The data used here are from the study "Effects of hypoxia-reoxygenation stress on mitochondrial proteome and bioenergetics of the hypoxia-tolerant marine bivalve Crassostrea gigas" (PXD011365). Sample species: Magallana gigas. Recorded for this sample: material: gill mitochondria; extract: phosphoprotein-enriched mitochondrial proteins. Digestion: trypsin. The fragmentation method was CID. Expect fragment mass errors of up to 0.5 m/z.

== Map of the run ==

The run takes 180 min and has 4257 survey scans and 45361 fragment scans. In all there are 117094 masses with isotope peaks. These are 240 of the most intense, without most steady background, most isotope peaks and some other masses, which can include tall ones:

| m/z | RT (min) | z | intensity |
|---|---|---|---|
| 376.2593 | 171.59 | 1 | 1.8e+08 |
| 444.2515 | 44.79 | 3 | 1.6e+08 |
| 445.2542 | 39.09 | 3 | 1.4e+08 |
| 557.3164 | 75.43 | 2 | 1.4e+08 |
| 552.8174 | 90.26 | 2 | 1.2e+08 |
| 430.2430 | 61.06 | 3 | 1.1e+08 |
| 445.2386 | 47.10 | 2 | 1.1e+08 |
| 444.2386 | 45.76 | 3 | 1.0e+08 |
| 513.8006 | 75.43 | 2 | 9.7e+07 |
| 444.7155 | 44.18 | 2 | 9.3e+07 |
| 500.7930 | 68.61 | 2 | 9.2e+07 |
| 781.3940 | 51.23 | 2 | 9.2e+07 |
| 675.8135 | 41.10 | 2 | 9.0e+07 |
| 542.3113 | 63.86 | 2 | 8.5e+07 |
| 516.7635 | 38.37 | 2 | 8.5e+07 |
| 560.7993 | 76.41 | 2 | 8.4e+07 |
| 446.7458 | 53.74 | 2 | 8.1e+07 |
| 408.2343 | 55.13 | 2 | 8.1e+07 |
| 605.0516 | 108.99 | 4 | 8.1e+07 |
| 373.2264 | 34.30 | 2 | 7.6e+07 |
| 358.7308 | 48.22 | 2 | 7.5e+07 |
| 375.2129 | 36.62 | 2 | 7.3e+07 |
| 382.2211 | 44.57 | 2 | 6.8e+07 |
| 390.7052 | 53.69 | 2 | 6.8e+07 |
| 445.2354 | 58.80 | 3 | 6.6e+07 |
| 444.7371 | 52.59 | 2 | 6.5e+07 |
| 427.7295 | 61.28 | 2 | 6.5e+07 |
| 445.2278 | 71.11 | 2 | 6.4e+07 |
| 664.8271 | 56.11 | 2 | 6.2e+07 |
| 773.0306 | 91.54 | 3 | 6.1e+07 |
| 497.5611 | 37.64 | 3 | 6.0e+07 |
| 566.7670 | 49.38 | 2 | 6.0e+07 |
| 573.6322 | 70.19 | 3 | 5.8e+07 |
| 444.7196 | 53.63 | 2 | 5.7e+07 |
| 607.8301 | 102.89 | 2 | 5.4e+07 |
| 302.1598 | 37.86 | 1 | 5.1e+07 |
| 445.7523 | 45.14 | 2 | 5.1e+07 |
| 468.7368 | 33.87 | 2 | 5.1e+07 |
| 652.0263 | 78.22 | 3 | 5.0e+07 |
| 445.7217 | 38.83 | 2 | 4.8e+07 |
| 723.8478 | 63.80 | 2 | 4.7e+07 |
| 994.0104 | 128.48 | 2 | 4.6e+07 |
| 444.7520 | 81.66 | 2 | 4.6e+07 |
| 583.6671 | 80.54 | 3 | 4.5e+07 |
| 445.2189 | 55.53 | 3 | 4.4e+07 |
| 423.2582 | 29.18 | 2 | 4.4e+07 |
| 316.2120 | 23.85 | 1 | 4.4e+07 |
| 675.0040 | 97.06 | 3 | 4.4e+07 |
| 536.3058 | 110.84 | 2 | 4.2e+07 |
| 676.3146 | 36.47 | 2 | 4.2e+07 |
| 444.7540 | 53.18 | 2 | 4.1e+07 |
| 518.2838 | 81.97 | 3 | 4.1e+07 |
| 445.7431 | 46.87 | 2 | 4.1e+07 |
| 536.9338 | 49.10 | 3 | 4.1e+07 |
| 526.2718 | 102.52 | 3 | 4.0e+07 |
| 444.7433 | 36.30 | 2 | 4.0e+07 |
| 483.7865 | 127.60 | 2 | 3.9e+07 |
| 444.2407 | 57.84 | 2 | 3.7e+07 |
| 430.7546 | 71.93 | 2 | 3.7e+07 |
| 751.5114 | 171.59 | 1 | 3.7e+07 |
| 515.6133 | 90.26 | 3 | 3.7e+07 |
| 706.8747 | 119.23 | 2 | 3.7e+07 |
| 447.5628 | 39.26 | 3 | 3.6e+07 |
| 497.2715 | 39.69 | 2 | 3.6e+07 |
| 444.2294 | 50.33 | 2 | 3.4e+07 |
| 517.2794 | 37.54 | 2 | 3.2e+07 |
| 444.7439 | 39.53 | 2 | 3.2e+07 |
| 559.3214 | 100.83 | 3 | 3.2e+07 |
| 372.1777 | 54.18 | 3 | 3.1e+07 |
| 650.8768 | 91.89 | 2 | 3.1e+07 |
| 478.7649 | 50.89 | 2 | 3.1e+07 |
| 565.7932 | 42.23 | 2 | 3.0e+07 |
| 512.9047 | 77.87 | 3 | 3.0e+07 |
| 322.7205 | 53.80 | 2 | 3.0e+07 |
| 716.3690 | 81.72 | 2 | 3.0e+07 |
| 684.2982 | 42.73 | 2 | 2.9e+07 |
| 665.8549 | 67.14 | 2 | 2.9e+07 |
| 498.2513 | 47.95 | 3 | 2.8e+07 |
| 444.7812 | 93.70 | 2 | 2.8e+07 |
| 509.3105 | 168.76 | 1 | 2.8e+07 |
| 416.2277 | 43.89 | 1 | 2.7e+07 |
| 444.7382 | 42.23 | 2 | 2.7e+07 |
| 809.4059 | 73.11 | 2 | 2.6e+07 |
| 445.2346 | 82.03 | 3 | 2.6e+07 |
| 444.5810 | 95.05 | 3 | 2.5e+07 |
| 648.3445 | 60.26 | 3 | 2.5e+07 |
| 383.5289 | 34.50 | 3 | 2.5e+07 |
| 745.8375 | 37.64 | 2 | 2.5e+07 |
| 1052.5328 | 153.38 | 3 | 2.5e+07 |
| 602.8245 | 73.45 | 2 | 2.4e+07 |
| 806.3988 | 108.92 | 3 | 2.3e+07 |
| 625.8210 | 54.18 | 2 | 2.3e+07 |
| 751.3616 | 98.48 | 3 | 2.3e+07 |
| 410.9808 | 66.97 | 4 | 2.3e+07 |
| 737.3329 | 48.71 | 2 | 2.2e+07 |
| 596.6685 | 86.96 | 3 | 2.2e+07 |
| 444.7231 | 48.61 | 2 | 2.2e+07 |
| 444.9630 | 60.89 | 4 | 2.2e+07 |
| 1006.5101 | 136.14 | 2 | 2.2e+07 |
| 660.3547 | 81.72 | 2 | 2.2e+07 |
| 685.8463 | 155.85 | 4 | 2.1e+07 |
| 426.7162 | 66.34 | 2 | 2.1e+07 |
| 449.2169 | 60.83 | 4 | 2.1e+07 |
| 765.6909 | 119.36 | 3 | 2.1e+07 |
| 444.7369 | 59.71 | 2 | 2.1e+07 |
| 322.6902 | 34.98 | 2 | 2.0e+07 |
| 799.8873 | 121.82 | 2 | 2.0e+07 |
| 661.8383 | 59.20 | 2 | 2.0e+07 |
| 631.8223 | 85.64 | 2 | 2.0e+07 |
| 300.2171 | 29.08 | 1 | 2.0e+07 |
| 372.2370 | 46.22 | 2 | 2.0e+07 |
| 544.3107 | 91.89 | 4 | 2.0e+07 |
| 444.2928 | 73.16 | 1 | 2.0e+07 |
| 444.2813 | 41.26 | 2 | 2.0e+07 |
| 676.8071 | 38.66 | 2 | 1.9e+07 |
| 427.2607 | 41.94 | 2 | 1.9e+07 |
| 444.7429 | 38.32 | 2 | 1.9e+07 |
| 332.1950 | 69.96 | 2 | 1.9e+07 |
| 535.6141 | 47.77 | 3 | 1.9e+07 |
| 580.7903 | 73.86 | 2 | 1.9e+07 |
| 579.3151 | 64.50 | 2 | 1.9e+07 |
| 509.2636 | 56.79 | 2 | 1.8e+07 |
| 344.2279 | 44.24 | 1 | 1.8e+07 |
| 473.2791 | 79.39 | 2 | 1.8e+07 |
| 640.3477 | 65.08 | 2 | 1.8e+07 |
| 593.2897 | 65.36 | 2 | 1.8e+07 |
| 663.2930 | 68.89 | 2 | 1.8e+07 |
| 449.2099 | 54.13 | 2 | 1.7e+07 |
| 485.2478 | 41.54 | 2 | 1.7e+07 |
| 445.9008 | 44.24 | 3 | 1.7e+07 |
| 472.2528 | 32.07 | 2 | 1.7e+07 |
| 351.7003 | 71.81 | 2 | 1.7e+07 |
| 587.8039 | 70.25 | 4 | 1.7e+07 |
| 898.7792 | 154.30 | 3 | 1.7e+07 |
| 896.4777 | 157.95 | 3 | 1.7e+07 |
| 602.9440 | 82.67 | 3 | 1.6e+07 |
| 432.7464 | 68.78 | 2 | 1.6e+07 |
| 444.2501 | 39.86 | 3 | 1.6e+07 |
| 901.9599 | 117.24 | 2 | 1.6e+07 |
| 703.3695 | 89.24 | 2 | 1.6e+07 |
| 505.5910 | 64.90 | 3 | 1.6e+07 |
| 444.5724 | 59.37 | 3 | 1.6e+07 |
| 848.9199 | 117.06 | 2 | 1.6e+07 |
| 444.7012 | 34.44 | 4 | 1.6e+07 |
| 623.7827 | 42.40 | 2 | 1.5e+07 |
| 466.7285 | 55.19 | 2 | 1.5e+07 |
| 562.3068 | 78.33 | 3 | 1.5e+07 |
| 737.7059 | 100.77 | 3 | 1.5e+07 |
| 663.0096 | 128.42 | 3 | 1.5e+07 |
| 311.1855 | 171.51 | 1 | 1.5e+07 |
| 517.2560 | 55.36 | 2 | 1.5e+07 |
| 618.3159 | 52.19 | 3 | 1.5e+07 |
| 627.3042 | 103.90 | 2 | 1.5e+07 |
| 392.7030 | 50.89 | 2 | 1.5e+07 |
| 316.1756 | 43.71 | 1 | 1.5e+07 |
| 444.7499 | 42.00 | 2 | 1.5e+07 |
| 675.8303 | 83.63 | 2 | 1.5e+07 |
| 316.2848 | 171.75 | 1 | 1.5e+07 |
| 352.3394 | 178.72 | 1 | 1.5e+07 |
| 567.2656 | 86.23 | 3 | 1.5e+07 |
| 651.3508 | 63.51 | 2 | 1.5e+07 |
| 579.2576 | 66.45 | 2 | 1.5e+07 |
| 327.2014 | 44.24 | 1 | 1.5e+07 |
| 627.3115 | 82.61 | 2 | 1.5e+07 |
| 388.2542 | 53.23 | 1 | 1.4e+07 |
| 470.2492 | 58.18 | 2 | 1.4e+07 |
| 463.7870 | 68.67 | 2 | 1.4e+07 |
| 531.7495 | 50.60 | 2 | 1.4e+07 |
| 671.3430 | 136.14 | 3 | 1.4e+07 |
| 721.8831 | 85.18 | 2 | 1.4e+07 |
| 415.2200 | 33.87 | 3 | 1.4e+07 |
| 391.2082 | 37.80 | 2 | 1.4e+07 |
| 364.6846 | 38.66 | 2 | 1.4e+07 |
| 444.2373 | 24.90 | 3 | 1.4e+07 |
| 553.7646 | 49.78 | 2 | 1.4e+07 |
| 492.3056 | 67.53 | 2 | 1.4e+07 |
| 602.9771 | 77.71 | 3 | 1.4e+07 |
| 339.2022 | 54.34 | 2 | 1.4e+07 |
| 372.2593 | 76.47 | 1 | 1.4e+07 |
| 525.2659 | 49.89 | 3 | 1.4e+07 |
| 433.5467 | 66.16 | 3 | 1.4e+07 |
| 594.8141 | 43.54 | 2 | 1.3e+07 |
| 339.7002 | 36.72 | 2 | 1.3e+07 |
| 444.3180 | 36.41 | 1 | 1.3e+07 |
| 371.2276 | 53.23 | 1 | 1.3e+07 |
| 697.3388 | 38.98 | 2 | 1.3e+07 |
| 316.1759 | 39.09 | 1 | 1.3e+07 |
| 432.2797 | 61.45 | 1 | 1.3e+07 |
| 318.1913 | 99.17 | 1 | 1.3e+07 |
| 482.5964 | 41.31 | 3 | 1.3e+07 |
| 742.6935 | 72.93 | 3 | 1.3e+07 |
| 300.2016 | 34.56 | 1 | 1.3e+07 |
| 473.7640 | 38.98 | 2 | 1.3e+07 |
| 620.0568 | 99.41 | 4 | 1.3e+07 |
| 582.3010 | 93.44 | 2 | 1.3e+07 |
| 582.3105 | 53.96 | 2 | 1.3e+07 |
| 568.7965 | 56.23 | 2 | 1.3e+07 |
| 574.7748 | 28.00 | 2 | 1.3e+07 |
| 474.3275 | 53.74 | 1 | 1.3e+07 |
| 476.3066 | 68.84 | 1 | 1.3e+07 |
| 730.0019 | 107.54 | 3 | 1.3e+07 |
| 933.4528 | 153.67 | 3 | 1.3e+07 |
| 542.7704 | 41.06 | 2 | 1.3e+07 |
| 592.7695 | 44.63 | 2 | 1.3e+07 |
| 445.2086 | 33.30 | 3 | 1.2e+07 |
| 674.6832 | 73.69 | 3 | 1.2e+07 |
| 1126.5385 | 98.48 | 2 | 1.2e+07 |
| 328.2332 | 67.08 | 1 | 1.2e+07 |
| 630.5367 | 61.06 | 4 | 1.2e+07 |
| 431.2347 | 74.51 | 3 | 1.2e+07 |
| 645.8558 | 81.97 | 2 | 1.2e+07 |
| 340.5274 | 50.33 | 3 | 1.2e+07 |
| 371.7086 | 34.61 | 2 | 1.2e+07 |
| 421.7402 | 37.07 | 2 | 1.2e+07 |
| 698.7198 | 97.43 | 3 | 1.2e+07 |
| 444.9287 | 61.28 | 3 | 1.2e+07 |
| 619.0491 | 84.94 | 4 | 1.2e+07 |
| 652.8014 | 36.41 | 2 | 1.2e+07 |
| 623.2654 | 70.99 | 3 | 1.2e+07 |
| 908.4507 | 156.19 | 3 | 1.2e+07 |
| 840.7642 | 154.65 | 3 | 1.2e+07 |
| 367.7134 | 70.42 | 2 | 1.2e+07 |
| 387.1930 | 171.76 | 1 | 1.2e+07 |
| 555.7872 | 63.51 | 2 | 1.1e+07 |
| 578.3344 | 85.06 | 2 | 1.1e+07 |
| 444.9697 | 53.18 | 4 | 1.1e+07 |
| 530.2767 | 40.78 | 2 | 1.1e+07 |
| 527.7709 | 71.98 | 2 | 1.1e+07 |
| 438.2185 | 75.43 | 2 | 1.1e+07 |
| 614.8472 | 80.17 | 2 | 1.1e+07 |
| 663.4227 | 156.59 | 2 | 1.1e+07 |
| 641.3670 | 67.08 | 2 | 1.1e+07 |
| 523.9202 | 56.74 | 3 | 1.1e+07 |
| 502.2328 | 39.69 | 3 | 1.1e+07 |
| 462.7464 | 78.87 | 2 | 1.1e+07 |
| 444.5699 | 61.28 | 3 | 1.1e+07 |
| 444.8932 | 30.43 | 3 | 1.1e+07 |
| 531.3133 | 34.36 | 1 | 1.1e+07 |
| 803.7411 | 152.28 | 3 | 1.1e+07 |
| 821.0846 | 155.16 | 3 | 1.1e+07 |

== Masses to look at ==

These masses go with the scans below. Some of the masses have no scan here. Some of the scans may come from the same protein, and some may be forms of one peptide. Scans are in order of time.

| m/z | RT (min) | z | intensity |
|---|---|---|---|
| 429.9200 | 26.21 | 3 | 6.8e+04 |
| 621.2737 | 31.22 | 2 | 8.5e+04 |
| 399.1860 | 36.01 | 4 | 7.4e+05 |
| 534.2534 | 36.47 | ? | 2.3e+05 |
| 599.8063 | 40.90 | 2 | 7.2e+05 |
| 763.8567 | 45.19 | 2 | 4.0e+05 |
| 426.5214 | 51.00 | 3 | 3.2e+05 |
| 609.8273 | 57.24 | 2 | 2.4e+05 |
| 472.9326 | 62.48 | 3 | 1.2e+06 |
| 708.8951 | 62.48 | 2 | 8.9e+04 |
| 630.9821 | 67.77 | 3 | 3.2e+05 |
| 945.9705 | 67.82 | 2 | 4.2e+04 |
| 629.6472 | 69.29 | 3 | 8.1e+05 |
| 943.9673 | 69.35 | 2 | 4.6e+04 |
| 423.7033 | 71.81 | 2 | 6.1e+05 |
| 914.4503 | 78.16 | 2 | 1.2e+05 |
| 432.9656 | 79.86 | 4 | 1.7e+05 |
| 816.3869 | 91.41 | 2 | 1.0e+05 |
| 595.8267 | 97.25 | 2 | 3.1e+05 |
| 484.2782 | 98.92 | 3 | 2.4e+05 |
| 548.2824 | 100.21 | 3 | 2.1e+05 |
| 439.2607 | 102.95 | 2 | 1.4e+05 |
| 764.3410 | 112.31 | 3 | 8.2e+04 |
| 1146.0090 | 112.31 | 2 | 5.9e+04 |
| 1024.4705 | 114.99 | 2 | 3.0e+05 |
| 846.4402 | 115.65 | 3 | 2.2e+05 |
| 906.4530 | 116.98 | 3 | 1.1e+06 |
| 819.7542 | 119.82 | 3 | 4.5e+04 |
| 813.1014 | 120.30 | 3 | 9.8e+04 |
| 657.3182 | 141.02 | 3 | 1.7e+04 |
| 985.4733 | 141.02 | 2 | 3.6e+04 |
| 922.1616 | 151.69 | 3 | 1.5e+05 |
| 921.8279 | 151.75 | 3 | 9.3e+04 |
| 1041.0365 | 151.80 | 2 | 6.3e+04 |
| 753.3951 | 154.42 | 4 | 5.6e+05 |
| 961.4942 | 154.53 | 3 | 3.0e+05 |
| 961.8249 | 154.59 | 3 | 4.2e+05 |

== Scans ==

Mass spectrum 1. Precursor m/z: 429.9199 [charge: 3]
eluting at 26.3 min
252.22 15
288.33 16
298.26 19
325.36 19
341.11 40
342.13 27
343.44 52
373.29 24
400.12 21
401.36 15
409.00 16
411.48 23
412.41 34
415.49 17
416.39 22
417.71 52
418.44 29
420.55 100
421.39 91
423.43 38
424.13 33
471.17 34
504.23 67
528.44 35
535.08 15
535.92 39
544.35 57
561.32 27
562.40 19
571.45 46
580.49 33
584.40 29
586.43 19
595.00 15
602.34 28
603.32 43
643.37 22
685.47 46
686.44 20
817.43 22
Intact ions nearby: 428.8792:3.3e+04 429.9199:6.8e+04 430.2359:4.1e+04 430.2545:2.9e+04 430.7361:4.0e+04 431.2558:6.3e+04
Fragment matches: y5 at 584.40; y6 +T at 685.47; y6++ at 343.44; b3 +RSE at 373.29; b4 +M at 504.23; b5 +V at 603.32; b7 +TI at 817.43; b10++ +KPV at 571.45; precursor-H2O+++ at 424.13; y6 iso1 at 686.44
Possible peptides:
- RSEMVTIKPVK - 99%
Source protein: sulfite oxidase (CGI_10026671, K1RFW1, Magallana gigas)

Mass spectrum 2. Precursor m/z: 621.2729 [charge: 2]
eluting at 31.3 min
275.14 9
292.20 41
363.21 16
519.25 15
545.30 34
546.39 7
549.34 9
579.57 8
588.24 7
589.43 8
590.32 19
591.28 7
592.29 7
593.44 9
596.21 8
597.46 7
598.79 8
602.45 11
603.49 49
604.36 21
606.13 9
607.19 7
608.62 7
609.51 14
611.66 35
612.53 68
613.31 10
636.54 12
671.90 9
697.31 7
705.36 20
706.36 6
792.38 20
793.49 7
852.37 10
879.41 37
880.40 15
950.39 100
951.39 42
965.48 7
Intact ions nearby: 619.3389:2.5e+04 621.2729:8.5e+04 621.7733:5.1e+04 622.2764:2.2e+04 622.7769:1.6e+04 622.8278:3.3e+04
Fragment matches: y4 at 545.30; y5 +C[+57.0215] at 705.36; y6 +S at 792.38; y7 +S at 879.41; y8 +A at 950.39; b2 +YQ at 292.20; b3 +A at 363.21; b6 +SSC[+57.0215] at 697.31; b2-NH3 at 275.14; b5-H2O at 519.25; precursor-H2O++ at 612.53; y4 iso1 at 546.39; y5 iso1 at 706.36; y6 iso1 at 793.49; y7 iso1 at 880.40; y8 iso1 at 951.39
Possible peptides:
- YQASSC[+57.0215]PIC[+57.0215]R - 95%
Source protein: RING-type E3 ubiquitin transferase (A0A8W8N2D5, Magallana gigas)

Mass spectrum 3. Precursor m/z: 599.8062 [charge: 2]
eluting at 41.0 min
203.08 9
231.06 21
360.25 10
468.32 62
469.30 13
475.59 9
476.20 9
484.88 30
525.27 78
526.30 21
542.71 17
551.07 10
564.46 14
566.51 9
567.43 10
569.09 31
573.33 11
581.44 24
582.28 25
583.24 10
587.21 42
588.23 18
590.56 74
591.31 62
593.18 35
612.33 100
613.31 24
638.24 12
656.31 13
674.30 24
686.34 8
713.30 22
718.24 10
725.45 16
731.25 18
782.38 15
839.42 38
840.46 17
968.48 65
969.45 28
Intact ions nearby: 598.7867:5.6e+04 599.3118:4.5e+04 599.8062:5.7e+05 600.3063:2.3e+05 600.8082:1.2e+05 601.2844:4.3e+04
Fragment matches: y4 at 468.32; y5 +G at 525.27; y6 +S at 612.33; y7 +L at 725.45; y8 +G at 782.38; y9 +G at 839.42; y10 +E at 968.48; y10++ at 484.88; b2 +TE at 231.06; b3 +E at 360.25; b6 +GGL at 587.21; b7 +S at 674.30; b8 +G at 731.25; b7-H2O at 656.31; b8-H2O at 713.30; a2 at 203.08; precursor-H2O++ at 590.56; y4 iso1 at 469.30; y5 iso1 at 526.30; b6 iso1 at 588.23; y6 iso1 at 613.31; y9 iso1 at 840.46; y10 iso1 at 969.45
Possible peptides:
- TEEGGLSGPPVR - 99%
Source protein: Dihydroorotate dehydrogenase (quinone), mitochondrial (A0A8W8JQE0, Magallana gigas)

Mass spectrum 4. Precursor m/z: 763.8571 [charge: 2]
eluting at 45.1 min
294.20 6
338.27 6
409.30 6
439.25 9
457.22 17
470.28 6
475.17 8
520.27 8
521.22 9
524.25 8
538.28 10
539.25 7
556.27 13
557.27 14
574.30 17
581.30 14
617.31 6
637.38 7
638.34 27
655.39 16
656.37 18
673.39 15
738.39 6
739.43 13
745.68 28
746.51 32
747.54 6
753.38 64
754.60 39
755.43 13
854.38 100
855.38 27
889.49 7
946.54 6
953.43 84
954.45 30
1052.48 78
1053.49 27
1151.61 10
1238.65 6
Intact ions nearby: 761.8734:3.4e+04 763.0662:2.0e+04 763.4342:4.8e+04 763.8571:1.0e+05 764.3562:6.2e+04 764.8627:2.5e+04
Fragment matches: y2 +YR at 338.27; y4 +GE at 524.25; y5 +G at 581.30; y6 +G at 638.34; y7 +N[+0.9840] at 753.38; y8 +T at 854.38; y9 +V at 953.43; y10 +V at 1052.48; y11 +V at 1151.61; y12 +S at 1238.65; b5 at 475.17; b6 +V at 574.30; b7 +V at 673.39; b9 +TN[+0.9840] at 889.49; b10 +G at 946.54; b5-H2O at 457.22; b6-H2O at 556.27; b6-NH3 at 557.27; b7-H2O at 655.39; b7-NH3 at 656.37; y8 iso1 at 855.38; y9 iso1 at 954.45; y10 iso1 at 1053.49
Possible peptides:
- NSSSVVVTN[+0.9840]GGGEYR - 99%
Source protein: B box-type domain-containing protein (A0A8W8MF18, Magallana gigas)

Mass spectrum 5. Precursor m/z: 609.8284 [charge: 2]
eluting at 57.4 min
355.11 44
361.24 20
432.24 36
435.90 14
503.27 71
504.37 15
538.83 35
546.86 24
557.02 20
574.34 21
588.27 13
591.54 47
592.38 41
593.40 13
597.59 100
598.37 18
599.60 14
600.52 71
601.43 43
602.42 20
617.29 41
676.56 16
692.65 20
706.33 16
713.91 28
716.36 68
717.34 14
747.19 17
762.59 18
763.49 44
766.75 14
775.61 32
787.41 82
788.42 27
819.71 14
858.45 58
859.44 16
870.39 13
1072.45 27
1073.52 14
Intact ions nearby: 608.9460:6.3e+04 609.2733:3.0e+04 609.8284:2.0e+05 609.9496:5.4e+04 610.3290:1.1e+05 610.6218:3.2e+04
Fragment matches: y5 at 617.29; y6 +V at 716.36; y7 +A at 787.41; y8 +A at 858.45; y10++ +AF at 538.83; b4 at 361.24; b5 +A at 432.24; b11 at 1072.45; y4 or b6 at 503.27; y11++ or a7 at 574.34; precursor-H2O++ at 600.52; y6 iso1 at 717.34; y7 iso1 at 788.42; y8 iso1 at 859.44; b11 iso1 at 1073.52
Possible peptides:
- AAAFAAVNENIK - 99%
Source protein: ribose-5-phosphate isomerase (A0A8W8KSF1, Magallana gigas)

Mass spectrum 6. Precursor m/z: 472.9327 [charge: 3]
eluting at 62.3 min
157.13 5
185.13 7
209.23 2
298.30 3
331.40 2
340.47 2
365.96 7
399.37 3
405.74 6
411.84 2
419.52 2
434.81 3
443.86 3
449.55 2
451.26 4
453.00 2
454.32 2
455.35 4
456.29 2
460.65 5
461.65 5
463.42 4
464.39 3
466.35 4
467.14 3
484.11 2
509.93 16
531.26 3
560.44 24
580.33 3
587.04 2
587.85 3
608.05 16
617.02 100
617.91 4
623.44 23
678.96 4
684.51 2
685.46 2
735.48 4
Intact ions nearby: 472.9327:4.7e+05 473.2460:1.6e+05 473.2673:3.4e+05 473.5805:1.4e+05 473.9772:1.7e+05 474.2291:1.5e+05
Fragment matches: y3 +FER at 451.26; y4 +E at 580.33; y8++ at 509.93; y9++ +T at 560.44; y10++ +L at 617.02; b2 +AI at 185.13; b3 +L at 298.30; b4 +T at 399.37; y10-H2O++ at 608.05
Possible peptides:
- AILTPNKVEFER - 99%
Source protein: ATP-dependent (S)-NAD(P)H-hydrate dehydratase (A0A8W8LG65, Magallana gigas)

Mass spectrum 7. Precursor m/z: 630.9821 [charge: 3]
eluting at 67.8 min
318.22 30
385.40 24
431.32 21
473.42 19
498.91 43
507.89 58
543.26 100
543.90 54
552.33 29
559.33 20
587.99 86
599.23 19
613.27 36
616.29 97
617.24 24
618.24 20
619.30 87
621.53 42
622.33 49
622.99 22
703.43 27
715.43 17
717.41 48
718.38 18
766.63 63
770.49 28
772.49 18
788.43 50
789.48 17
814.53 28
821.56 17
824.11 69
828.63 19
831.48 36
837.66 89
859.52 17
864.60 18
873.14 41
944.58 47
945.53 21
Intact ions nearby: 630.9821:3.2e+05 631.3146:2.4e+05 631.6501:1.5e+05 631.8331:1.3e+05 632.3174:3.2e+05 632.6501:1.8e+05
Fragment matches: y4 at 431.32; y5 +Q at 559.33; y6 +G at 616.29; y7 +T at 717.41; y8 +A at 788.43; y9 +A at 859.52; b6 at 715.43; b8++ +ET at 473.42; b10++ +SA at 552.33; b11++ +A at 587.99; b16++ at 837.66; b17++ +A at 873.14; y6-NH3 at 599.23; y8-H2O at 770.49; b16-H2O++ at 828.63; y6 iso1 at 617.24; y7 iso1 at 718.38; y8 iso1 at 789.48
Possible peptides:
- HGLPYFETSAATGQNVAK - 99%
Source protein: small monomeric GTPase (A0A8W8MZS9, Magallana gigas)

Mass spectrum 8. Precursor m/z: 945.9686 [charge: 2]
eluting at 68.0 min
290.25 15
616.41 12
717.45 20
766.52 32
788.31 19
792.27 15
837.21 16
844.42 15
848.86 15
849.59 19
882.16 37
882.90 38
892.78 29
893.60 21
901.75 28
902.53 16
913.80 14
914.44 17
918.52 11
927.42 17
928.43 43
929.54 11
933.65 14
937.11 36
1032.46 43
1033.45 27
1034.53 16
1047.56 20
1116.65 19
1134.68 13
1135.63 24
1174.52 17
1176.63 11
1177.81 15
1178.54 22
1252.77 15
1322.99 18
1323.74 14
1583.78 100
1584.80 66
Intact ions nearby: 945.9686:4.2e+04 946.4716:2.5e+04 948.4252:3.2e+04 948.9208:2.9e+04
The same neutral mass as scan 7, in a different charge state and at about the same time. Shared peaks include scan 7's y6, y7 and y8.
Fragment matches: y6 at 616.41; y7 +T at 717.45; y8 +A at 788.31; y11 +TSA at 1047.56; y12 +E at 1176.63; y15 +PYF at 1583.78; y15++ at 792.27; y16++ +L at 848.86; b7 at 844.42; b9 +TS at 1032.46; b11 +AA at 1174.52; b3-H2O at 290.25; b8-H2O at 927.42; precursor-H2O++ at 937.11; b9 iso1 at 1033.45; y15 iso1 at 1584.80
Possible peptides:
- HGLPYFETSAATGQNVAK - 99%
Source protein: small monomeric GTPase (A0A8W8MZS9, Magallana gigas)

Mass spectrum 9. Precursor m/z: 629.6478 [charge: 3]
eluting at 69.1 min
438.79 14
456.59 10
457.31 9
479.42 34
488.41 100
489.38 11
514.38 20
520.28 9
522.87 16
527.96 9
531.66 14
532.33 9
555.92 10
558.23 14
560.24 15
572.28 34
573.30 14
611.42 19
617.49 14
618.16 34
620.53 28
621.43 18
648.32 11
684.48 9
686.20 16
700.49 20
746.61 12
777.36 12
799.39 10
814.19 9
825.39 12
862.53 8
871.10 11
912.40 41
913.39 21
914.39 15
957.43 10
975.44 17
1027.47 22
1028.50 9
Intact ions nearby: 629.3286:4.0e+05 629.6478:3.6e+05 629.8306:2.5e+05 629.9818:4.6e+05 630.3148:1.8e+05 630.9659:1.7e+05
Fragment matches: y4 at 520.28; y5 +Q at 648.32; y6 +E at 777.36; y8 +PT at 975.44; y8++ at 488.41; y9++ +S at 531.66; b7 at 825.39; b8 +S at 912.40; b8++ at 456.59; b10++ +PT at 555.92; b11++ +E at 620.53; b12++ +Q at 684.48; b15++ +PLY at 871.10; y8-H2O++ at 479.42; b11-H2O++ at 611.42; b8 iso1 at 913.39
Possible peptides:
- TWHSAELSPTEQPLYK - 90%
Source protein: sulfite oxidase (CGI_10026671, K1RFW1, Magallana gigas)

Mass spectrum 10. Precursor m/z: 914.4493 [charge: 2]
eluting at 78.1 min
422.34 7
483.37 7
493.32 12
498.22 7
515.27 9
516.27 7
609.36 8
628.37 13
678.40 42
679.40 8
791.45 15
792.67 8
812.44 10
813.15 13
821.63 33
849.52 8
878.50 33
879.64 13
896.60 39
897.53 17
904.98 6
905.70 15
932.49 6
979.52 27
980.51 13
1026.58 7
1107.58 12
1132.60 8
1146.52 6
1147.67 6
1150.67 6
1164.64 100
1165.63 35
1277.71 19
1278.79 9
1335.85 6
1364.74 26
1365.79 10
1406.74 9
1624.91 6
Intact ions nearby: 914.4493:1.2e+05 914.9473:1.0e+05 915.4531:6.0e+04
Fragment matches: y4 at 422.34; y5 +A at 493.32; y7 +GQ at 678.40; y8 +L at 791.45; y9 +S at 878.50; y10 +T at 979.52; y11 +Q at 1107.58; y12 +G at 1164.64; y13 +I at 1277.71; y14 +S at 1364.74; y17++ +GGY at 821.63; b9 at 849.52; b12 +TSL at 1150.67; b14 +GQ at 1335.85; b15 +A at 1406.74; y12-H2O at 1146.52; y12-NH3 at 1147.67; y17-H2O++ at 812.44; b10-H2O at 932.49; b12-H2O at 1132.60; precursor-H2O++ at 905.70; y7 iso1 at 679.40; y9 iso1 at 879.64; y10 iso1 at 980.51; y12 iso1 at 1165.63; y13 iso1 at 1278.79; y14 iso1 at 1365.79
Possible peptides:
- SVGGYSIGQTSLGQASMGK - 99%
Source protein: Uncharacterized protein (A0A8W8MZI8, Magallana gigas)

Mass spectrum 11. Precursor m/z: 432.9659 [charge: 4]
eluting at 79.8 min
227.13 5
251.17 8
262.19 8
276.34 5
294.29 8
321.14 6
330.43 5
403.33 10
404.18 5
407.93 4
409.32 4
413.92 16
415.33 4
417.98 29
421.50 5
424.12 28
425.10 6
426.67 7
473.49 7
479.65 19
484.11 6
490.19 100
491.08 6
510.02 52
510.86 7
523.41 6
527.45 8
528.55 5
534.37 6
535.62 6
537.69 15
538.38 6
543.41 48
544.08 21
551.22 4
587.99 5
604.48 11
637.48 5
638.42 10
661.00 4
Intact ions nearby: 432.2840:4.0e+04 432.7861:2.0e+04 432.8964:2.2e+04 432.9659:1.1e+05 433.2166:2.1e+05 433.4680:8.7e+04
Fragment matches: y2 +FK at 294.29; y4 +KE at 551.22; y9++ at 604.48; y9+++ at 403.33; y10++ +L at 661.00; y11+++ +F at 490.19; y12+++ +C[+57.0215] at 543.41; b2 +TC[+57.0215] at 262.19
Possible peptides:
- TC[+57.0215]FLHQYIDKEFK - 98%
Source protein: small monomeric GTPase (A0A8W8MZS9, Magallana gigas)

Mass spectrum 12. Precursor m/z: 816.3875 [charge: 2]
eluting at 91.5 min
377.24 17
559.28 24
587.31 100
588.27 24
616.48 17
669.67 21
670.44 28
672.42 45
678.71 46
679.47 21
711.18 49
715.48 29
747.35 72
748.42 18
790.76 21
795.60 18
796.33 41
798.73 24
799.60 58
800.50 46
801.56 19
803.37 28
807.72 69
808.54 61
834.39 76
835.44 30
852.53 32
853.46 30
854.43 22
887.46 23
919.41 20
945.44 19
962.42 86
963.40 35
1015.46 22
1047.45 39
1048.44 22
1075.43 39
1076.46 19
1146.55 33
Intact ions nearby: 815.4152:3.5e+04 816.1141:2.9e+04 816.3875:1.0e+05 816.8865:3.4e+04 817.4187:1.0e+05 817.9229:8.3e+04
Fragment matches: y6 at 796.33; y7 +G at 853.46; y5-NH3 at 616.48; y11++ or b5 at 678.71; precursor-H2O++ at 807.72
Possible peptides:
- IYWTNTGYDTIER - 70%
- SRNNSGKSNTSEGHR with an M+1 precursor - 5%
The evidence is split between these peptides.
Source protein: Low-density lipoprotein receptor-related protein 6 (CGI_10013195, K1S6G5, Magallana gigas), if the peptide is right

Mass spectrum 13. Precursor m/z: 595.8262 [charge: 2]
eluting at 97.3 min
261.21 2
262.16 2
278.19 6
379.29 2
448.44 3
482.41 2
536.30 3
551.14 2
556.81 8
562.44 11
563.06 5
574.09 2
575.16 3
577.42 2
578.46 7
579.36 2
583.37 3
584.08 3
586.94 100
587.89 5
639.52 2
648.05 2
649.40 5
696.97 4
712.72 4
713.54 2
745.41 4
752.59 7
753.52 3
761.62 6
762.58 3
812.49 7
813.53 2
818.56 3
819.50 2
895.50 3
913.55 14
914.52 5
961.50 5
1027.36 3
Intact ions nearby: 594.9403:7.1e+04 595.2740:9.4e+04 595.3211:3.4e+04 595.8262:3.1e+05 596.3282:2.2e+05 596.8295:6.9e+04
Fragment matches: y4 at 536.30; y5 +I at 649.40; y6 +Y at 812.49; y7 +T at 913.55; b2 +YN at 278.19; b3 +T at 379.29; y7-H2O at 895.50; precursor-H2O++ at 586.94; y6 iso1 at 813.53
Possible peptides:
- YNTYIYLLK - 99%
Source protein: PH and SEC7 domain-containing protein 3 (A0A8W8JTC0, Magallana gigas)

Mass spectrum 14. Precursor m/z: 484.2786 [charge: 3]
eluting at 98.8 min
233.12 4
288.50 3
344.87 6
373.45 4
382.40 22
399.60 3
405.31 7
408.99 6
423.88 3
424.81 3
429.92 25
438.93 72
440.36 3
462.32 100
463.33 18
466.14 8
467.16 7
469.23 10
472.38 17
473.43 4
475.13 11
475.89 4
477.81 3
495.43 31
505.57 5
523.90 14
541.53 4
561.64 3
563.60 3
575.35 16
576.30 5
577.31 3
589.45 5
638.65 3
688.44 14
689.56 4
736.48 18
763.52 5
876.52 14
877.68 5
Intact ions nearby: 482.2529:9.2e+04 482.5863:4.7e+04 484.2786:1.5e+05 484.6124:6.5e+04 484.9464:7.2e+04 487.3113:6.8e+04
Fragment matches: y3 +MVR at 405.31; y4 +G at 462.32; y5 +L at 575.35; y6 +L at 688.44; y6++ at 344.87; y7++ +Q at 408.99; b7 at 763.52; b7++ at 382.40; b8 +L at 876.52; b8++ at 438.93; b9++ +L at 495.43; b10++ +G at 523.90; b11++ +M at 589.45; b8-H2O++ at 429.92; y4 iso1 at 463.33; y5 iso1 at 576.30; y6 iso1 at 689.56; b8 iso1 at 877.68
Possible peptides:
- SHSIPIQLLGMVR - 99%
Source protein: ATP-dependent (S)-NAD(P)H-hydrate dehydratase (A0A8W8LG65, Magallana gigas)

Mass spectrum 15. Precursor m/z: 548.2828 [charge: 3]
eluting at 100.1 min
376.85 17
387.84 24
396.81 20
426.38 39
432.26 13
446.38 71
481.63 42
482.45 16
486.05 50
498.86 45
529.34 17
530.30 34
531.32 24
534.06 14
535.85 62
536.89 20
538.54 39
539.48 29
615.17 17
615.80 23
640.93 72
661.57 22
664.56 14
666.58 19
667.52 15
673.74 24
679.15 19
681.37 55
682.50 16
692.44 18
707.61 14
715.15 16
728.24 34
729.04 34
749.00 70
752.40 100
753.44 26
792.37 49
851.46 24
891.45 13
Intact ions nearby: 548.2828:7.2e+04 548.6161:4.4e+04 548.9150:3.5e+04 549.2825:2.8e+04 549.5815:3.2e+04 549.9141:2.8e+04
Fragment matches: y5 at 681.37; y6 +A at 752.40; y6++ at 376.85; y7 +V at 851.46; y7++ at 426.38; b6 at 679.15; b7 +L at 792.37; b7++ at 396.81; b8 +V at 891.45; b8++ at 446.38; b9++ +A at 481.63; b13++ at 749.00; b7-H2O++ at 387.84; y5 iso1 at 682.50; y6 iso1 at 753.44
Possible peptides:
- KNDFSSLVAEEYLK - 90%
Source protein: PH and SEC7 domain-containing protein 3 (A0A8W8JTC0, Magallana gigas)

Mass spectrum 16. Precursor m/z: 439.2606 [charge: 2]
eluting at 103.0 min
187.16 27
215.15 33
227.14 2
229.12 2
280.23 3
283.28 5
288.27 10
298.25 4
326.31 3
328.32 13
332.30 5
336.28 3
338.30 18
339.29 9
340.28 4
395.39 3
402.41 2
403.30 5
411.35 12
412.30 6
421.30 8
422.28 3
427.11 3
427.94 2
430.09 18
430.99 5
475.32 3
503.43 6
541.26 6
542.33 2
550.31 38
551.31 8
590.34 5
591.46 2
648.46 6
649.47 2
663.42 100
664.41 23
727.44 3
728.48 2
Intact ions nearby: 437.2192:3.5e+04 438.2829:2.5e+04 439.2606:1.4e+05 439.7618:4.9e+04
Fragment matches: y2 +LR at 288.27; y3 +D at 403.30; y4 +F at 550.31; y5 +I at 663.42; y5++ at 332.30; b2 +TL at 215.15; b3 +I at 328.32; b4 +F at 475.32; b5 +D at 590.34; a2 at 187.16; precursor-H2O++ at 430.09; y4 iso1 at 551.31; b5 iso1 at 591.46; y5 iso1 at 664.41
Possible peptides:
- TLIFDLR - 99%
Source protein: Low-density lipoprotein receptor-related protein 6 (CGI_10013195, K1S6G5, Magallana gigas)

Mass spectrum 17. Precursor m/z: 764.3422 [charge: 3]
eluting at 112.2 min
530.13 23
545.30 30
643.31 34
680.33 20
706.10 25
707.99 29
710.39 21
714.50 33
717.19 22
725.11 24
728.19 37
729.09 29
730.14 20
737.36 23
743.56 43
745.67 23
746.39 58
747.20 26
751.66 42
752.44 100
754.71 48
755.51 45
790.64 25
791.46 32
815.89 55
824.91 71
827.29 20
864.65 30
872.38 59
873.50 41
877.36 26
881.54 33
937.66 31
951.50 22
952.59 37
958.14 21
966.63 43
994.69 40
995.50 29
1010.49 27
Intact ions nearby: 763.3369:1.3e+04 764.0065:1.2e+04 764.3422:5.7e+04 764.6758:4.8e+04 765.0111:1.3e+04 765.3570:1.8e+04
Fragment matches: y5 at 545.30; y7 +TA at 717.19; y8 +C[+57.0215] at 877.36; y16++ at 824.91; y17++ +I at 881.54; b5 at 530.13; b6 +I at 643.31; b14++ at 707.99; b20++ at 1010.49; b8-H2O at 827.29; b19-H2O++ at 958.14
Possible peptides:
- GEDDIISDGDNALVC[+57.0215]TAEGSPR - 90%
Source protein: ATP-dependent (S)-NAD(P)H-hydrate dehydratase (A0A8W8LG65, Magallana gigas)

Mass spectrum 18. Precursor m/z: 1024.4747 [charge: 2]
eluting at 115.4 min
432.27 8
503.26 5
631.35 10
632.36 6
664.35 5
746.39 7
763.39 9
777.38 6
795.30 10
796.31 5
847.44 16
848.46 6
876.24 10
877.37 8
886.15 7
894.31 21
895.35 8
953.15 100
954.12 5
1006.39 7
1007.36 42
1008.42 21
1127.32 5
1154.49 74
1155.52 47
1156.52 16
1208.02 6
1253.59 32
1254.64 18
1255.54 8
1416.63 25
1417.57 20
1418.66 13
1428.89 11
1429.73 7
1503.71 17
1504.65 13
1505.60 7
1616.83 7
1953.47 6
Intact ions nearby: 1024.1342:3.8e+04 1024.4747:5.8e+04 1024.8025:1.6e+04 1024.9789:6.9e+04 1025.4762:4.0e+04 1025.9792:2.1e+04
Fragment matches: y4 at 432.27; y5 +A at 503.26; y7 +GA at 631.35; y8 +D at 746.39; y9 +T at 847.44; y10 +C[+57.0215] at 1007.36; y11 +F at 1154.49; y12 +V at 1253.59; y13 +Y at 1416.63; y14 +S at 1503.71; y15 +L at 1616.83; b7 at 795.30; b8 +V at 894.31; b12 at 1417.57; b7-H2O at 777.38; b8-H2O at 876.24; b7 iso1 at 796.31; y9 iso1 at 848.46; b8 iso1 at 895.35; y10 iso1 at 1008.42; y11 iso1 at 1155.52; y12 iso1 at 1254.64; b12 iso1 at 1418.66; y14 iso1 at 1504.65
Possible peptides:
- VGC[+57.0215]DLSYVFC[+57.0215]TDGAATAIK - 99%
Source protein: ATP-dependent (S)-NAD(P)H-hydrate dehydratase (A0A8W8LG65, Magallana gigas)

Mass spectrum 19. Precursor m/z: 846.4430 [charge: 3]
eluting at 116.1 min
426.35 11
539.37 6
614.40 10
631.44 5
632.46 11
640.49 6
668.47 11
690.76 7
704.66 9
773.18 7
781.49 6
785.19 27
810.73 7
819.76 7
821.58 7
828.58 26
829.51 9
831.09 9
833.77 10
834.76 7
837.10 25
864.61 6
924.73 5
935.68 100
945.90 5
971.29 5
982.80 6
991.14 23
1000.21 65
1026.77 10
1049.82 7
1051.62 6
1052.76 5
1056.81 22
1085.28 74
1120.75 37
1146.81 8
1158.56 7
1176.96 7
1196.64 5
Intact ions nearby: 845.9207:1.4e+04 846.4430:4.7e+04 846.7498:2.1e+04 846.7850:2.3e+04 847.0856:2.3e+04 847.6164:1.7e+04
Fragment matches: y10 at 1158.56; y13++ +PEC[+57.0215] at 773.18; y16++ +PDI at 935.68; y17++ +E at 1000.21; y18++ +I at 1056.81; y18+++ at 704.66; y19++ +G at 1085.28; y20++ +A at 1120.75; y21++ +L at 1176.96; y21+++ at 785.19; b5 at 426.35; b6 +I at 539.37; b7 +E at 668.47; y17-H2O++ at 991.14; b15-H2O++ at 781.49
Possible peptides:
- AILAGIEPDIPEC[+57.0215]EAQIAELKEK - 90%
Source protein: B box-type domain-containing protein (A0A8W8MF18, Magallana gigas)

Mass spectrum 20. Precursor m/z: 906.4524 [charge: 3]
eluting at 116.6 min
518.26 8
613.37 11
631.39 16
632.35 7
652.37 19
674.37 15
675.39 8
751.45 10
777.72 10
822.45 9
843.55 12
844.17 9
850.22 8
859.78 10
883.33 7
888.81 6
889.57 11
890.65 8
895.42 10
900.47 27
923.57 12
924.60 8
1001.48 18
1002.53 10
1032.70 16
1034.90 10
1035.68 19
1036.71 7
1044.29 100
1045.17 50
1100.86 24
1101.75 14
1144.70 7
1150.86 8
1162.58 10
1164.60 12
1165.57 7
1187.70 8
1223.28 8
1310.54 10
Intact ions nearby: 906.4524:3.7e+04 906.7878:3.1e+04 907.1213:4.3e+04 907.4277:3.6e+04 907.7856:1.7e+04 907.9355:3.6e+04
Fragment matches: y19++ at 1044.29; b8 at 843.55; b9 +G at 900.47; b10 +T at 1001.48; y19-H2O++ at 1035.68; b6-NH3 at 613.37; b9-NH3 at 883.33; b10 iso1 at 1002.53
Possible peptides:
- LQSGLMVNGTGIGNQEVEFQVPPM[+15.9949]R - 50%
Source protein: sulfite oxidase (CGI_10026671, K1RFW1, Magallana gigas), if the peptide is right

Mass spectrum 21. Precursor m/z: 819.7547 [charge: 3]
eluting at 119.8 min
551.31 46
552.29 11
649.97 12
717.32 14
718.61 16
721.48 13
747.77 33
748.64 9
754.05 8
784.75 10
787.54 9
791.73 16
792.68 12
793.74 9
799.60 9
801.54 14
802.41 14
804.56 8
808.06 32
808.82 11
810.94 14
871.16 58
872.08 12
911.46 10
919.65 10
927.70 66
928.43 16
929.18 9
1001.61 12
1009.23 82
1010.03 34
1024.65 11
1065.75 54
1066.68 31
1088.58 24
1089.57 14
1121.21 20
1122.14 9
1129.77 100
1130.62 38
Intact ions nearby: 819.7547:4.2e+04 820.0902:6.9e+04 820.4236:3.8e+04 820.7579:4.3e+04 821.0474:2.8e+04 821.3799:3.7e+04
Fragment matches: y7 at 799.60; y8 +E at 928.43; y12++ at 649.97; y13++ +H at 718.61; y16++ +SAF at 871.16; y17++ +L at 927.70; y18++ +Y at 1009.23; y19++ +L at 1065.75; y20++ +Q at 1129.77; b6 at 717.32; b7 +S at 804.56; y8-NH3 at 911.46
Possible peptides:
- AQQLYLSAFHPDTGELQNVIGR - 99%
Source protein: Sidoreflexin (A0A8W8LF19, Magallana gigas)

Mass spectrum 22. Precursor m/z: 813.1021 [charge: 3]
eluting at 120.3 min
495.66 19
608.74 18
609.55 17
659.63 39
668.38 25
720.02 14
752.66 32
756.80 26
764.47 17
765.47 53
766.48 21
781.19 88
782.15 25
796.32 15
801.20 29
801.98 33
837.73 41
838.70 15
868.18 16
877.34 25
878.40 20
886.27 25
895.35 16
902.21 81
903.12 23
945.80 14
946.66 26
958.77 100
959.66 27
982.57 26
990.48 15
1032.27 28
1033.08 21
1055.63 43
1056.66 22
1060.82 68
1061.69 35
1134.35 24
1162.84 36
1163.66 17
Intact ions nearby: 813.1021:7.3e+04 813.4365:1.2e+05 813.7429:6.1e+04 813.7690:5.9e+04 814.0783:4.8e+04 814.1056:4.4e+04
Fragment matches: y6 at 668.38; y7 +P at 765.47; y9 +PQ at 990.48; y11++ +PE at 608.74; y12++ +T at 659.63; y14++ +SV at 752.66; y15++ +G at 781.19; y16++ +I at 837.73; y17++ +E at 902.21; y18++ +I at 958.77; y19++ +F at 1032.27; y20++ +G at 1060.82; y21++ +F at 1134.35; y22++ +G at 1162.84; b7 at 764.47; b8 +I at 877.34; y7 iso1 at 766.48
Possible peptides:
- IGFGFIEIGSVTPEPQPGNPKPR - 99%
Source protein: Dihydroorotate dehydrogenase (quinone), mitochondrial (A0A8W8JQE0, Magallana gigas)

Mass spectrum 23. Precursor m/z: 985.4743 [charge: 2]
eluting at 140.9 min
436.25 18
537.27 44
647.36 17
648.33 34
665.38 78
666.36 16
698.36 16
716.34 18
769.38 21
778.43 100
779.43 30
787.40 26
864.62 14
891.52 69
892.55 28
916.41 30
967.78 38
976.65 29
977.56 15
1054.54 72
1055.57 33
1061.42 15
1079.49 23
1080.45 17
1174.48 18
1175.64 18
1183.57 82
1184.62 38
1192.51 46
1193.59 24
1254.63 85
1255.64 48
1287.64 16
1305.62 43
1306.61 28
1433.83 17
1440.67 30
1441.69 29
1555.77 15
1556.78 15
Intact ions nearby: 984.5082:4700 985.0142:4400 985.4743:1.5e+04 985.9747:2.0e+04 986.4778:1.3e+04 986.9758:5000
Fragment matches: y4 at 436.25; y5 +T at 537.27; y6 +Q at 665.38; y7 +I at 778.43; y8 +L at 891.52; y9 +Y at 1054.54; y10 +E at 1183.57; y11 +A at 1254.63; y12 +W at 1440.67; y13 +D at 1555.77; y15++ +TA at 864.62; b6 at 716.34; b7 +A at 787.40; b8 +E at 916.41; b9 +Y at 1079.49; b10 +L at 1192.51; b11 +I at 1305.62; b12 +Q at 1433.83; y6-H2O at 647.36; y6-NH3 at 648.33; b6-H2O at 698.36; b7-H2O at 769.38; b9-H2O at 1061.42; b10-H2O at 1174.48; b11-H2O at 1287.64; precursor-H2O++ at 976.65; y6 iso1 at 666.36; y7 iso1 at 779.43; y8 iso1 at 892.55; y9 iso1 at 1055.57; b9 iso1 at 1080.45; y10 iso1 at 1184.62; b10 iso1 at 1193.59; y11 iso1 at 1255.64; b11 iso1 at 1306.61; y12 iso1 at 1441.69; y13 iso1 at 1556.78
Possible peptides:
- LETADWAEYLIQTSDSK - 99%
Source protein: PH and SEC7 domain-containing protein 3 (A0A8W8JTC0, Magallana gigas)

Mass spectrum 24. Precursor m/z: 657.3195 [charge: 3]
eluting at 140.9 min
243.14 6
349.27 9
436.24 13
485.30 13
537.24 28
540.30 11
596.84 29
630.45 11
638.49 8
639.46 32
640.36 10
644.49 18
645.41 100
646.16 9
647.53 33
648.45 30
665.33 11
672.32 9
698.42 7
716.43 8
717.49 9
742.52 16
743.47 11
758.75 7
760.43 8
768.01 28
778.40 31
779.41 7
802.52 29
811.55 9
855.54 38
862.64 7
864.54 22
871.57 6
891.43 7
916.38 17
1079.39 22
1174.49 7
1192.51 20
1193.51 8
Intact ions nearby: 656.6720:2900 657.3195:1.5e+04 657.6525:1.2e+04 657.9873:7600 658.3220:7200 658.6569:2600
The same neutral mass as scan 23, in a different charge state and at about the same time. Recurring here: scan 23's b9, b10, y4, y5, y6, y7, y8 and y15++.
Fragment matches: y3 +DSK at 349.27; y4 +S at 436.24; y5 +T at 537.24; y6 +Q at 665.33; y7 +I at 778.40; y8 +L at 891.43; y15++ at 864.54; b2 +LE at 243.14; b6 at 716.43; b8 +AE at 916.38; b9 +Y at 1079.39; b9++ at 540.30; b10 +L at 1192.51; b10++ at 596.84; b12++ +IQ at 717.49; b13++ +T at 768.01; b14++ +S at 811.55; y7-H2O at 760.43; y15-H2O++ at 855.54; b6-H2O at 698.42; b10-H2O at 1174.49; b11-H2O++ at 644.49; b13-H2O++ at 758.75; b14-H2O++ at 802.52; y7 iso1 at 779.41; b10 iso1 at 1193.51
Possible peptides:
- LETADWAEYLIQTSDSK - 99%
Source protein: PH and SEC7 domain-containing protein 3 (A0A8W8JTC0, Magallana gigas)

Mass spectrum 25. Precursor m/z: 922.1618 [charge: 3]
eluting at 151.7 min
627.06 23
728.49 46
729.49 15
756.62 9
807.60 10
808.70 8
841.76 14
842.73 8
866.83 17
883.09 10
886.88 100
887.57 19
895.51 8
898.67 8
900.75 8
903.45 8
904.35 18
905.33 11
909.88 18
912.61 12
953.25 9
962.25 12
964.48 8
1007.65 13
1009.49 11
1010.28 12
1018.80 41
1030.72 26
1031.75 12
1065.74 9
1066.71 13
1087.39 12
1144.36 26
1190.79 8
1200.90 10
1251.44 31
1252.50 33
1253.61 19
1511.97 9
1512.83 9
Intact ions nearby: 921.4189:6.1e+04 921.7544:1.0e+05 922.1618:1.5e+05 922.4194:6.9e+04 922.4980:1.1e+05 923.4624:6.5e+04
Fragment matches: y7 at 728.49; y8 +L at 841.76; y9 +A at 912.61; y12++ +PQD at 627.06; y16++ at 866.83; y19++ +SQL at 1030.72; y20++ +L at 1087.39; y21++ +N at 1144.36; y22++ +I at 1200.90; y23++ +T at 1251.44; b13 at 1511.97; b13++ at 756.62; b17++ at 962.25; b18++ +L at 1018.80; b22++ at 1252.50; y9-NH3 at 895.51; b17-H2O++ at 953.25; y7 iso1 at 729.49; y8 iso1 at 842.73; b13 iso1 at 1512.83
Possible peptides:
- VYTINLSQLTQHIPQDALPEQLGGK with an M+1 precursor - 85%
Source protein: Tyrosine-protein phosphatase non-receptor type 9 (A0A8W8IAE0, Magallana gigas)

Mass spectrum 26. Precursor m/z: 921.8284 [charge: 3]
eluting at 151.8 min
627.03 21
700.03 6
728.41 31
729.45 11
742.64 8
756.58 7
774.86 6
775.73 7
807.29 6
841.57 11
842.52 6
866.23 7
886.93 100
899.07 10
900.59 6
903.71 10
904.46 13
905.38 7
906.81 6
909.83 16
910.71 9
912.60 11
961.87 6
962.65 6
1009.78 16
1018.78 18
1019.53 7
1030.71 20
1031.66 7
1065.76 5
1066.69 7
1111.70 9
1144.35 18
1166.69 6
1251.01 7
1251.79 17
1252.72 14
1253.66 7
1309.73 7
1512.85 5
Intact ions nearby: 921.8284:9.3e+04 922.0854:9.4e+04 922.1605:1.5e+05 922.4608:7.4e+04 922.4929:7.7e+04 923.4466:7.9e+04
Fragment matches: y7 at 728.41; y8 +L at 841.57; y9 +A at 912.60; y12++ +PQD at 627.03; y19++ at 1030.71; y21++ +NL at 1144.35; b12++ at 700.03; b13++ +I at 756.58; b18++ at 1018.78; b18-H2O++ or y10-H2O at 1009.78; y7 iso1 at 729.45; y8 iso1 at 842.52
Possible peptides:
- VYTINLSQLTQHIPQDALPEQLGGK - 90%
Source protein: Tyrosine-protein phosphatase non-receptor type 9 (A0A8W8IAE0, Magallana gigas)

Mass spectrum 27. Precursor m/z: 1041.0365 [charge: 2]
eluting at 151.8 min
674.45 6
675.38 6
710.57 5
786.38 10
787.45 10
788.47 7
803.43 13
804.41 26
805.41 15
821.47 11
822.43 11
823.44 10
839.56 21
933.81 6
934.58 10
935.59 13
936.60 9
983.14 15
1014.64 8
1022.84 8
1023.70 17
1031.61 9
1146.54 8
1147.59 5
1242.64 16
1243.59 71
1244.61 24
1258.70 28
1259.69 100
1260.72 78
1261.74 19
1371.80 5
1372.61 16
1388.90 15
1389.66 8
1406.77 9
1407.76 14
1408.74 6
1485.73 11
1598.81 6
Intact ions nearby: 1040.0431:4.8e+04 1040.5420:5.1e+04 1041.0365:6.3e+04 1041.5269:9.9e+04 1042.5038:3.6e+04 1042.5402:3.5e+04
Fragment matches: none
Possible peptides: no confident match

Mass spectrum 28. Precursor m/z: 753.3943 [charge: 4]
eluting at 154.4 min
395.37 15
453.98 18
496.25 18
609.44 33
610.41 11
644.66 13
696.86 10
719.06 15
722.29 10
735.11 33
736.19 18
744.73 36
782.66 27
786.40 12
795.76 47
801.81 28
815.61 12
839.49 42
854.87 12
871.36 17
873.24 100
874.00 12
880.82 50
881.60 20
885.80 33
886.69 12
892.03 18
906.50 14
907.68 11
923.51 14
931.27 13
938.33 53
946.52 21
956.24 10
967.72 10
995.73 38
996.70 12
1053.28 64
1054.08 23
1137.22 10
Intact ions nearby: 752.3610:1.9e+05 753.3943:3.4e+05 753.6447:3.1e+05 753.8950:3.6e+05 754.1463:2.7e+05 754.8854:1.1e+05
Fragment matches: y3 +GYR at 395.37; y4 +T at 496.25; y5 +I at 609.44; y6 +I at 722.29; y8 +PS at 906.50; y8++ at 453.98; b17++ at 931.27; b18++ +E at 995.73; b19++ +D at 1053.28; b20+++ +P at 735.11; b23+++ +SII at 839.49; b25+++ +TG at 892.03; b26+++ +Y at 946.52; b24+++ or y15++ at 873.24; b16++ or y24+++ at 880.82; y5 iso1 at 610.41
Possible peptides:
- KQDLPLVIDADGLHMITEDPSIITGYR - 99%
Source protein: ATP-dependent (S)-NAD(P)H-hydrate dehydratase (A0A8W8LG65, Magallana gigas)

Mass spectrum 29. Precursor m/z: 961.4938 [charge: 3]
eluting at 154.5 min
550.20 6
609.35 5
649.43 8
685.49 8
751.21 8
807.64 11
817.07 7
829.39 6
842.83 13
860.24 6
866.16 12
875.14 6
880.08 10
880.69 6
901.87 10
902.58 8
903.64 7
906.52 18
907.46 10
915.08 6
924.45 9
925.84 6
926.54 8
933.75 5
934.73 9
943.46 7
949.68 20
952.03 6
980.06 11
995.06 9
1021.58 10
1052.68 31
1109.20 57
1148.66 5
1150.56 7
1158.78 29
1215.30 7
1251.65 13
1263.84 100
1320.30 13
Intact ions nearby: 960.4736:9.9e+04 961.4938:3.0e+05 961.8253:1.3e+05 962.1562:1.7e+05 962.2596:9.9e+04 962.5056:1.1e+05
Fragment matches: y5 at 609.35; y8 +PSI at 906.52; y9 +D at 1021.58; y10 +E at 1150.56; y11 +T at 1251.65; y16++ at 901.87; y18++ +AD at 995.06; y19++ +D at 1052.68; y20++ +I at 1109.20; y21++ +V at 1158.78; y22++ +L at 1215.30; y23++ +P at 1263.84; y23+++ at 842.83; y24++ +L at 1320.30; y24+++ at 880.69; b6-NH3 at 649.43; b13-H2O++ at 685.49; b15-H2O++ at 807.64; b18-H2O++ at 980.06; y8 iso1 at 907.46
Possible peptides:
- QDLPLVIDADGLHMITEDPSIITGYR - 99%
Source protein: ATP-dependent (S)-NAD(P)H-hydrate dehydratase (A0A8W8LG65, Magallana gigas)

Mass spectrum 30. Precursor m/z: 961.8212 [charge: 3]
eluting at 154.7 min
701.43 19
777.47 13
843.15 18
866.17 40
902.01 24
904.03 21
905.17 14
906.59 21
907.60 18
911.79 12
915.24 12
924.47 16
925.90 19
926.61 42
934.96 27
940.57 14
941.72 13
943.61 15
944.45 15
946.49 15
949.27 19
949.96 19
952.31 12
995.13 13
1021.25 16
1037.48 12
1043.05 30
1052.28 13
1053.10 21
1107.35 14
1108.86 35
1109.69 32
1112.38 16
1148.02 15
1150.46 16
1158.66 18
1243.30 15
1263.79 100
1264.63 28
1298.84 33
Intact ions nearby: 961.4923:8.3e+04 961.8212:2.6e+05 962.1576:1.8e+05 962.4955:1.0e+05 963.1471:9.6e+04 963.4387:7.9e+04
Fragment matches: y8 at 906.59; y9 +D at 1021.25; y10 +E at 1150.46; y16++ at 902.01; y18++ +AD at 995.13; y20++ +ID at 1108.86; y21++ +V at 1158.66; y23++ +PL at 1263.79; b19++ at 1037.48
Possible peptides:
- QDLPLVIDADGLHMITEDPSIITGYR with an M+1 precursor - 50%
- Q[+0.9840]DLPLVIDADGLHMITEDPSIITGYR - 35%
Deamidation and a 13C precursor both add about 1 Da.
Source protein: ATP-dependent (S)-NAD(P)H-hydrate dehydratase (A0A8W8LG65, Magallana gigas)

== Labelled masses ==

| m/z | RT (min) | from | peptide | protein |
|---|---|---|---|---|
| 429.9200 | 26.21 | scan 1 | RSEMVTIKPVK | sulfite oxidase (K1RFW1) |
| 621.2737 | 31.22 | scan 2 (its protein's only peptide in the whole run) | YQASSC[+57.0215]PIC[+57.0215]R | RING-type E3 ubiquitin transferase (A0A8W8N2D5) (rests on one peptide) |
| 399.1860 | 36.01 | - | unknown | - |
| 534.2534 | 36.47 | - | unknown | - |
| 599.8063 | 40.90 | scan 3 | TEEGGLSGPPVR | Dihydroorotate dehydrogenase (quinone), mitochondrial (A0A8W8JQE0) |
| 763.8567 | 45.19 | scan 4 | NSSSVVVTN[+0.9840]GGGEYR | B box-type domain-containing protein (A0A8W8MF18) |
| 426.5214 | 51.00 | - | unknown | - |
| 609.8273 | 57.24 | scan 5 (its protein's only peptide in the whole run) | AAAFAAVNENIK | ribose-5-phosphate isomerase (A0A8W8KSF1) (rests on one peptide) |
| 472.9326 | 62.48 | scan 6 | AILTPNKVEFER | ATP-dependent (S)-NAD(P)H-hydrate dehydratase (A0A8W8LG65) |
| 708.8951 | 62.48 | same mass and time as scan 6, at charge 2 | AILTPNKVEFER | ATP-dependent (S)-NAD(P)H-hydrate dehydratase (A0A8W8LG65) |
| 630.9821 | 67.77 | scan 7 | HGLPYFETSAATGQNVAK | small monomeric GTPase (A0A8W8MZS9) |
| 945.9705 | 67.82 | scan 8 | HGLPYFETSAATGQNVAK | small monomeric GTPase (A0A8W8MZS9) |
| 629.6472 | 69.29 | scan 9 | TWHSAELSPTEQPLYK | sulfite oxidase (K1RFW1) |
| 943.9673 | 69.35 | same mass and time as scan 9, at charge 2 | TWHSAELSPTEQPLYK | sulfite oxidase (K1RFW1) |
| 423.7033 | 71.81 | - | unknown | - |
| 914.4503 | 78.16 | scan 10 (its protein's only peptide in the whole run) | SVGGYSIGQTSLGQASMGK | Uncharacterized protein (A0A8W8MZI8) (rests on one peptide) |
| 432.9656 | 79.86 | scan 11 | TC[+57.0215]FLHQYIDKEFK | small monomeric GTPase (A0A8W8MZS9) |
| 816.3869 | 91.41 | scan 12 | IYWTNTGYDTIER (uncertain) | Low-density lipoprotein receptor-related protein 6 (K1S6G5), if the peptide is right |
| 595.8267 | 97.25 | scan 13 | YNTYIYLLK | PH and SEC7 domain-containing protein 3 (A0A8W8JTC0) |
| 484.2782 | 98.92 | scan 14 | SHSIPIQLLGMVR | ATP-dependent (S)-NAD(P)H-hydrate dehydratase (A0A8W8LG65) |
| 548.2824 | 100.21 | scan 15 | KNDFSSLVAEEYLK | PH and SEC7 domain-containing protein 3 (A0A8W8JTC0) |
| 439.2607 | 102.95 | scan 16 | TLIFDLR | Low-density lipoprotein receptor-related protein 6 (K1S6G5) |
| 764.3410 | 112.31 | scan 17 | GEDDIISDGDNALVC[+57.0215]TAEGSPR | ATP-dependent (S)-NAD(P)H-hydrate dehydratase (A0A8W8LG65) |
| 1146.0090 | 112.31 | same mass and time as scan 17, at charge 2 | GEDDIISDGDNALVC[+57.0215]TAEGSPR | ATP-dependent (S)-NAD(P)H-hydrate dehydratase (A0A8W8LG65) |
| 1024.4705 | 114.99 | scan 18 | VGC[+57.0215]DLSYVFC[+57.0215]TDGAATAIK | ATP-dependent (S)-NAD(P)H-hydrate dehydratase (A0A8W8LG65) |
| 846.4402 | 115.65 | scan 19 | AILAGIEPDIPEC[+57.0215]EAQIAELKEK | B box-type domain-containing protein (A0A8W8MF18) |
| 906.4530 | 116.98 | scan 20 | LQSGLMVNGTGIGNQEVEFQVPPM[+15.9949]R (uncertain) | sulfite oxidase (K1RFW1), if the peptide is right |
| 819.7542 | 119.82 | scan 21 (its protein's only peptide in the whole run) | AQQLYLSAFHPDTGELQNVIGR | Sidoreflexin (A0A8W8LF19) (rests on one peptide) |
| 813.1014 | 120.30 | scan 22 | IGFGFIEIGSVTPEPQPGNPKPR | Dihydroorotate dehydrogenase (quinone), mitochondrial (A0A8W8JQE0) |
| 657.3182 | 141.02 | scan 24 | LETADWAEYLIQTSDSK | PH and SEC7 domain-containing protein 3 (A0A8W8JTC0) |
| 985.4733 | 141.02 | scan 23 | LETADWAEYLIQTSDSK | PH and SEC7 domain-containing protein 3 (A0A8W8JTC0) |
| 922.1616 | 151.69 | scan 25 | VYTINLSQLTQHIPQDALPEQLGGK with an M+1 precursor | Tyrosine-protein phosphatase non-receptor type 9 (A0A8W8IAE0) |
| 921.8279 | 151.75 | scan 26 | VYTINLSQLTQHIPQDALPEQLGGK | Tyrosine-protein phosphatase non-receptor type 9 (A0A8W8IAE0) |
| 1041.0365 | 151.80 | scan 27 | unknown | - |
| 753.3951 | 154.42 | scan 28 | KQDLPLVIDADGLHMITEDPSIITGYR | ATP-dependent (S)-NAD(P)H-hydrate dehydratase (A0A8W8LG65) |
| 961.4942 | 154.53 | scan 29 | QDLPLVIDADGLHMITEDPSIITGYR | ATP-dependent (S)-NAD(P)H-hydrate dehydratase (A0A8W8LG65) |
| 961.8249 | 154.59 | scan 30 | QDLPLVIDADGLHMITEDPSIITGYR with an M+1 precursor (uncertain) | ATP-dependent (S)-NAD(P)H-hydrate dehydratase (A0A8W8LG65) |

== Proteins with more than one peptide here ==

- Scans 1 and 9: 2 peptides of sulfite oxidase (CGI_10026671, K1RFW1, Magallana gigas). These scans cover residues 248-258 and 450-465 of its 1766 residues. Scan 20 may belong here too.
- Scans 3 and 22: 2 peptides of Dihydroorotate dehydrogenase (quinone), mitochondrial (A0A8W8JQE0, Magallana gigas). These scans cover residues 116-138 and 299-310 of its 396 residues.
- Scans 4 and 19: 2 peptides of B box-type domain-containing protein (A0A8W8MF18, Magallana gigas). These scans cover residues 129-151 and 445-459 of its 584 residues.
- Scans 6, 14, 17, 18, 28, 29 and 30: 6 peptides of ATP-dependent (S)-NAD(P)H-hydrate dehydratase (A0A8W8LG65, Magallana gigas). These scans cover residues 32-44, 85-103, 159-185, 187-198 and 233-254 of its 312 residues.
- Scans 7, 8 and 11: 2 peptides of small monomeric GTPase (A0A8W8MZS9, Magallana gigas). These scans cover residues 43-55 and 175-192 of its 239 residues.
- Scans 13, 15, 23 and 24: 3 peptides of PH and SEC7 domain-containing protein 3 (A0A8W8JTC0, Magallana gigas). These scans cover residues 374-387, 622-638 and 735-743 of its 818 residues.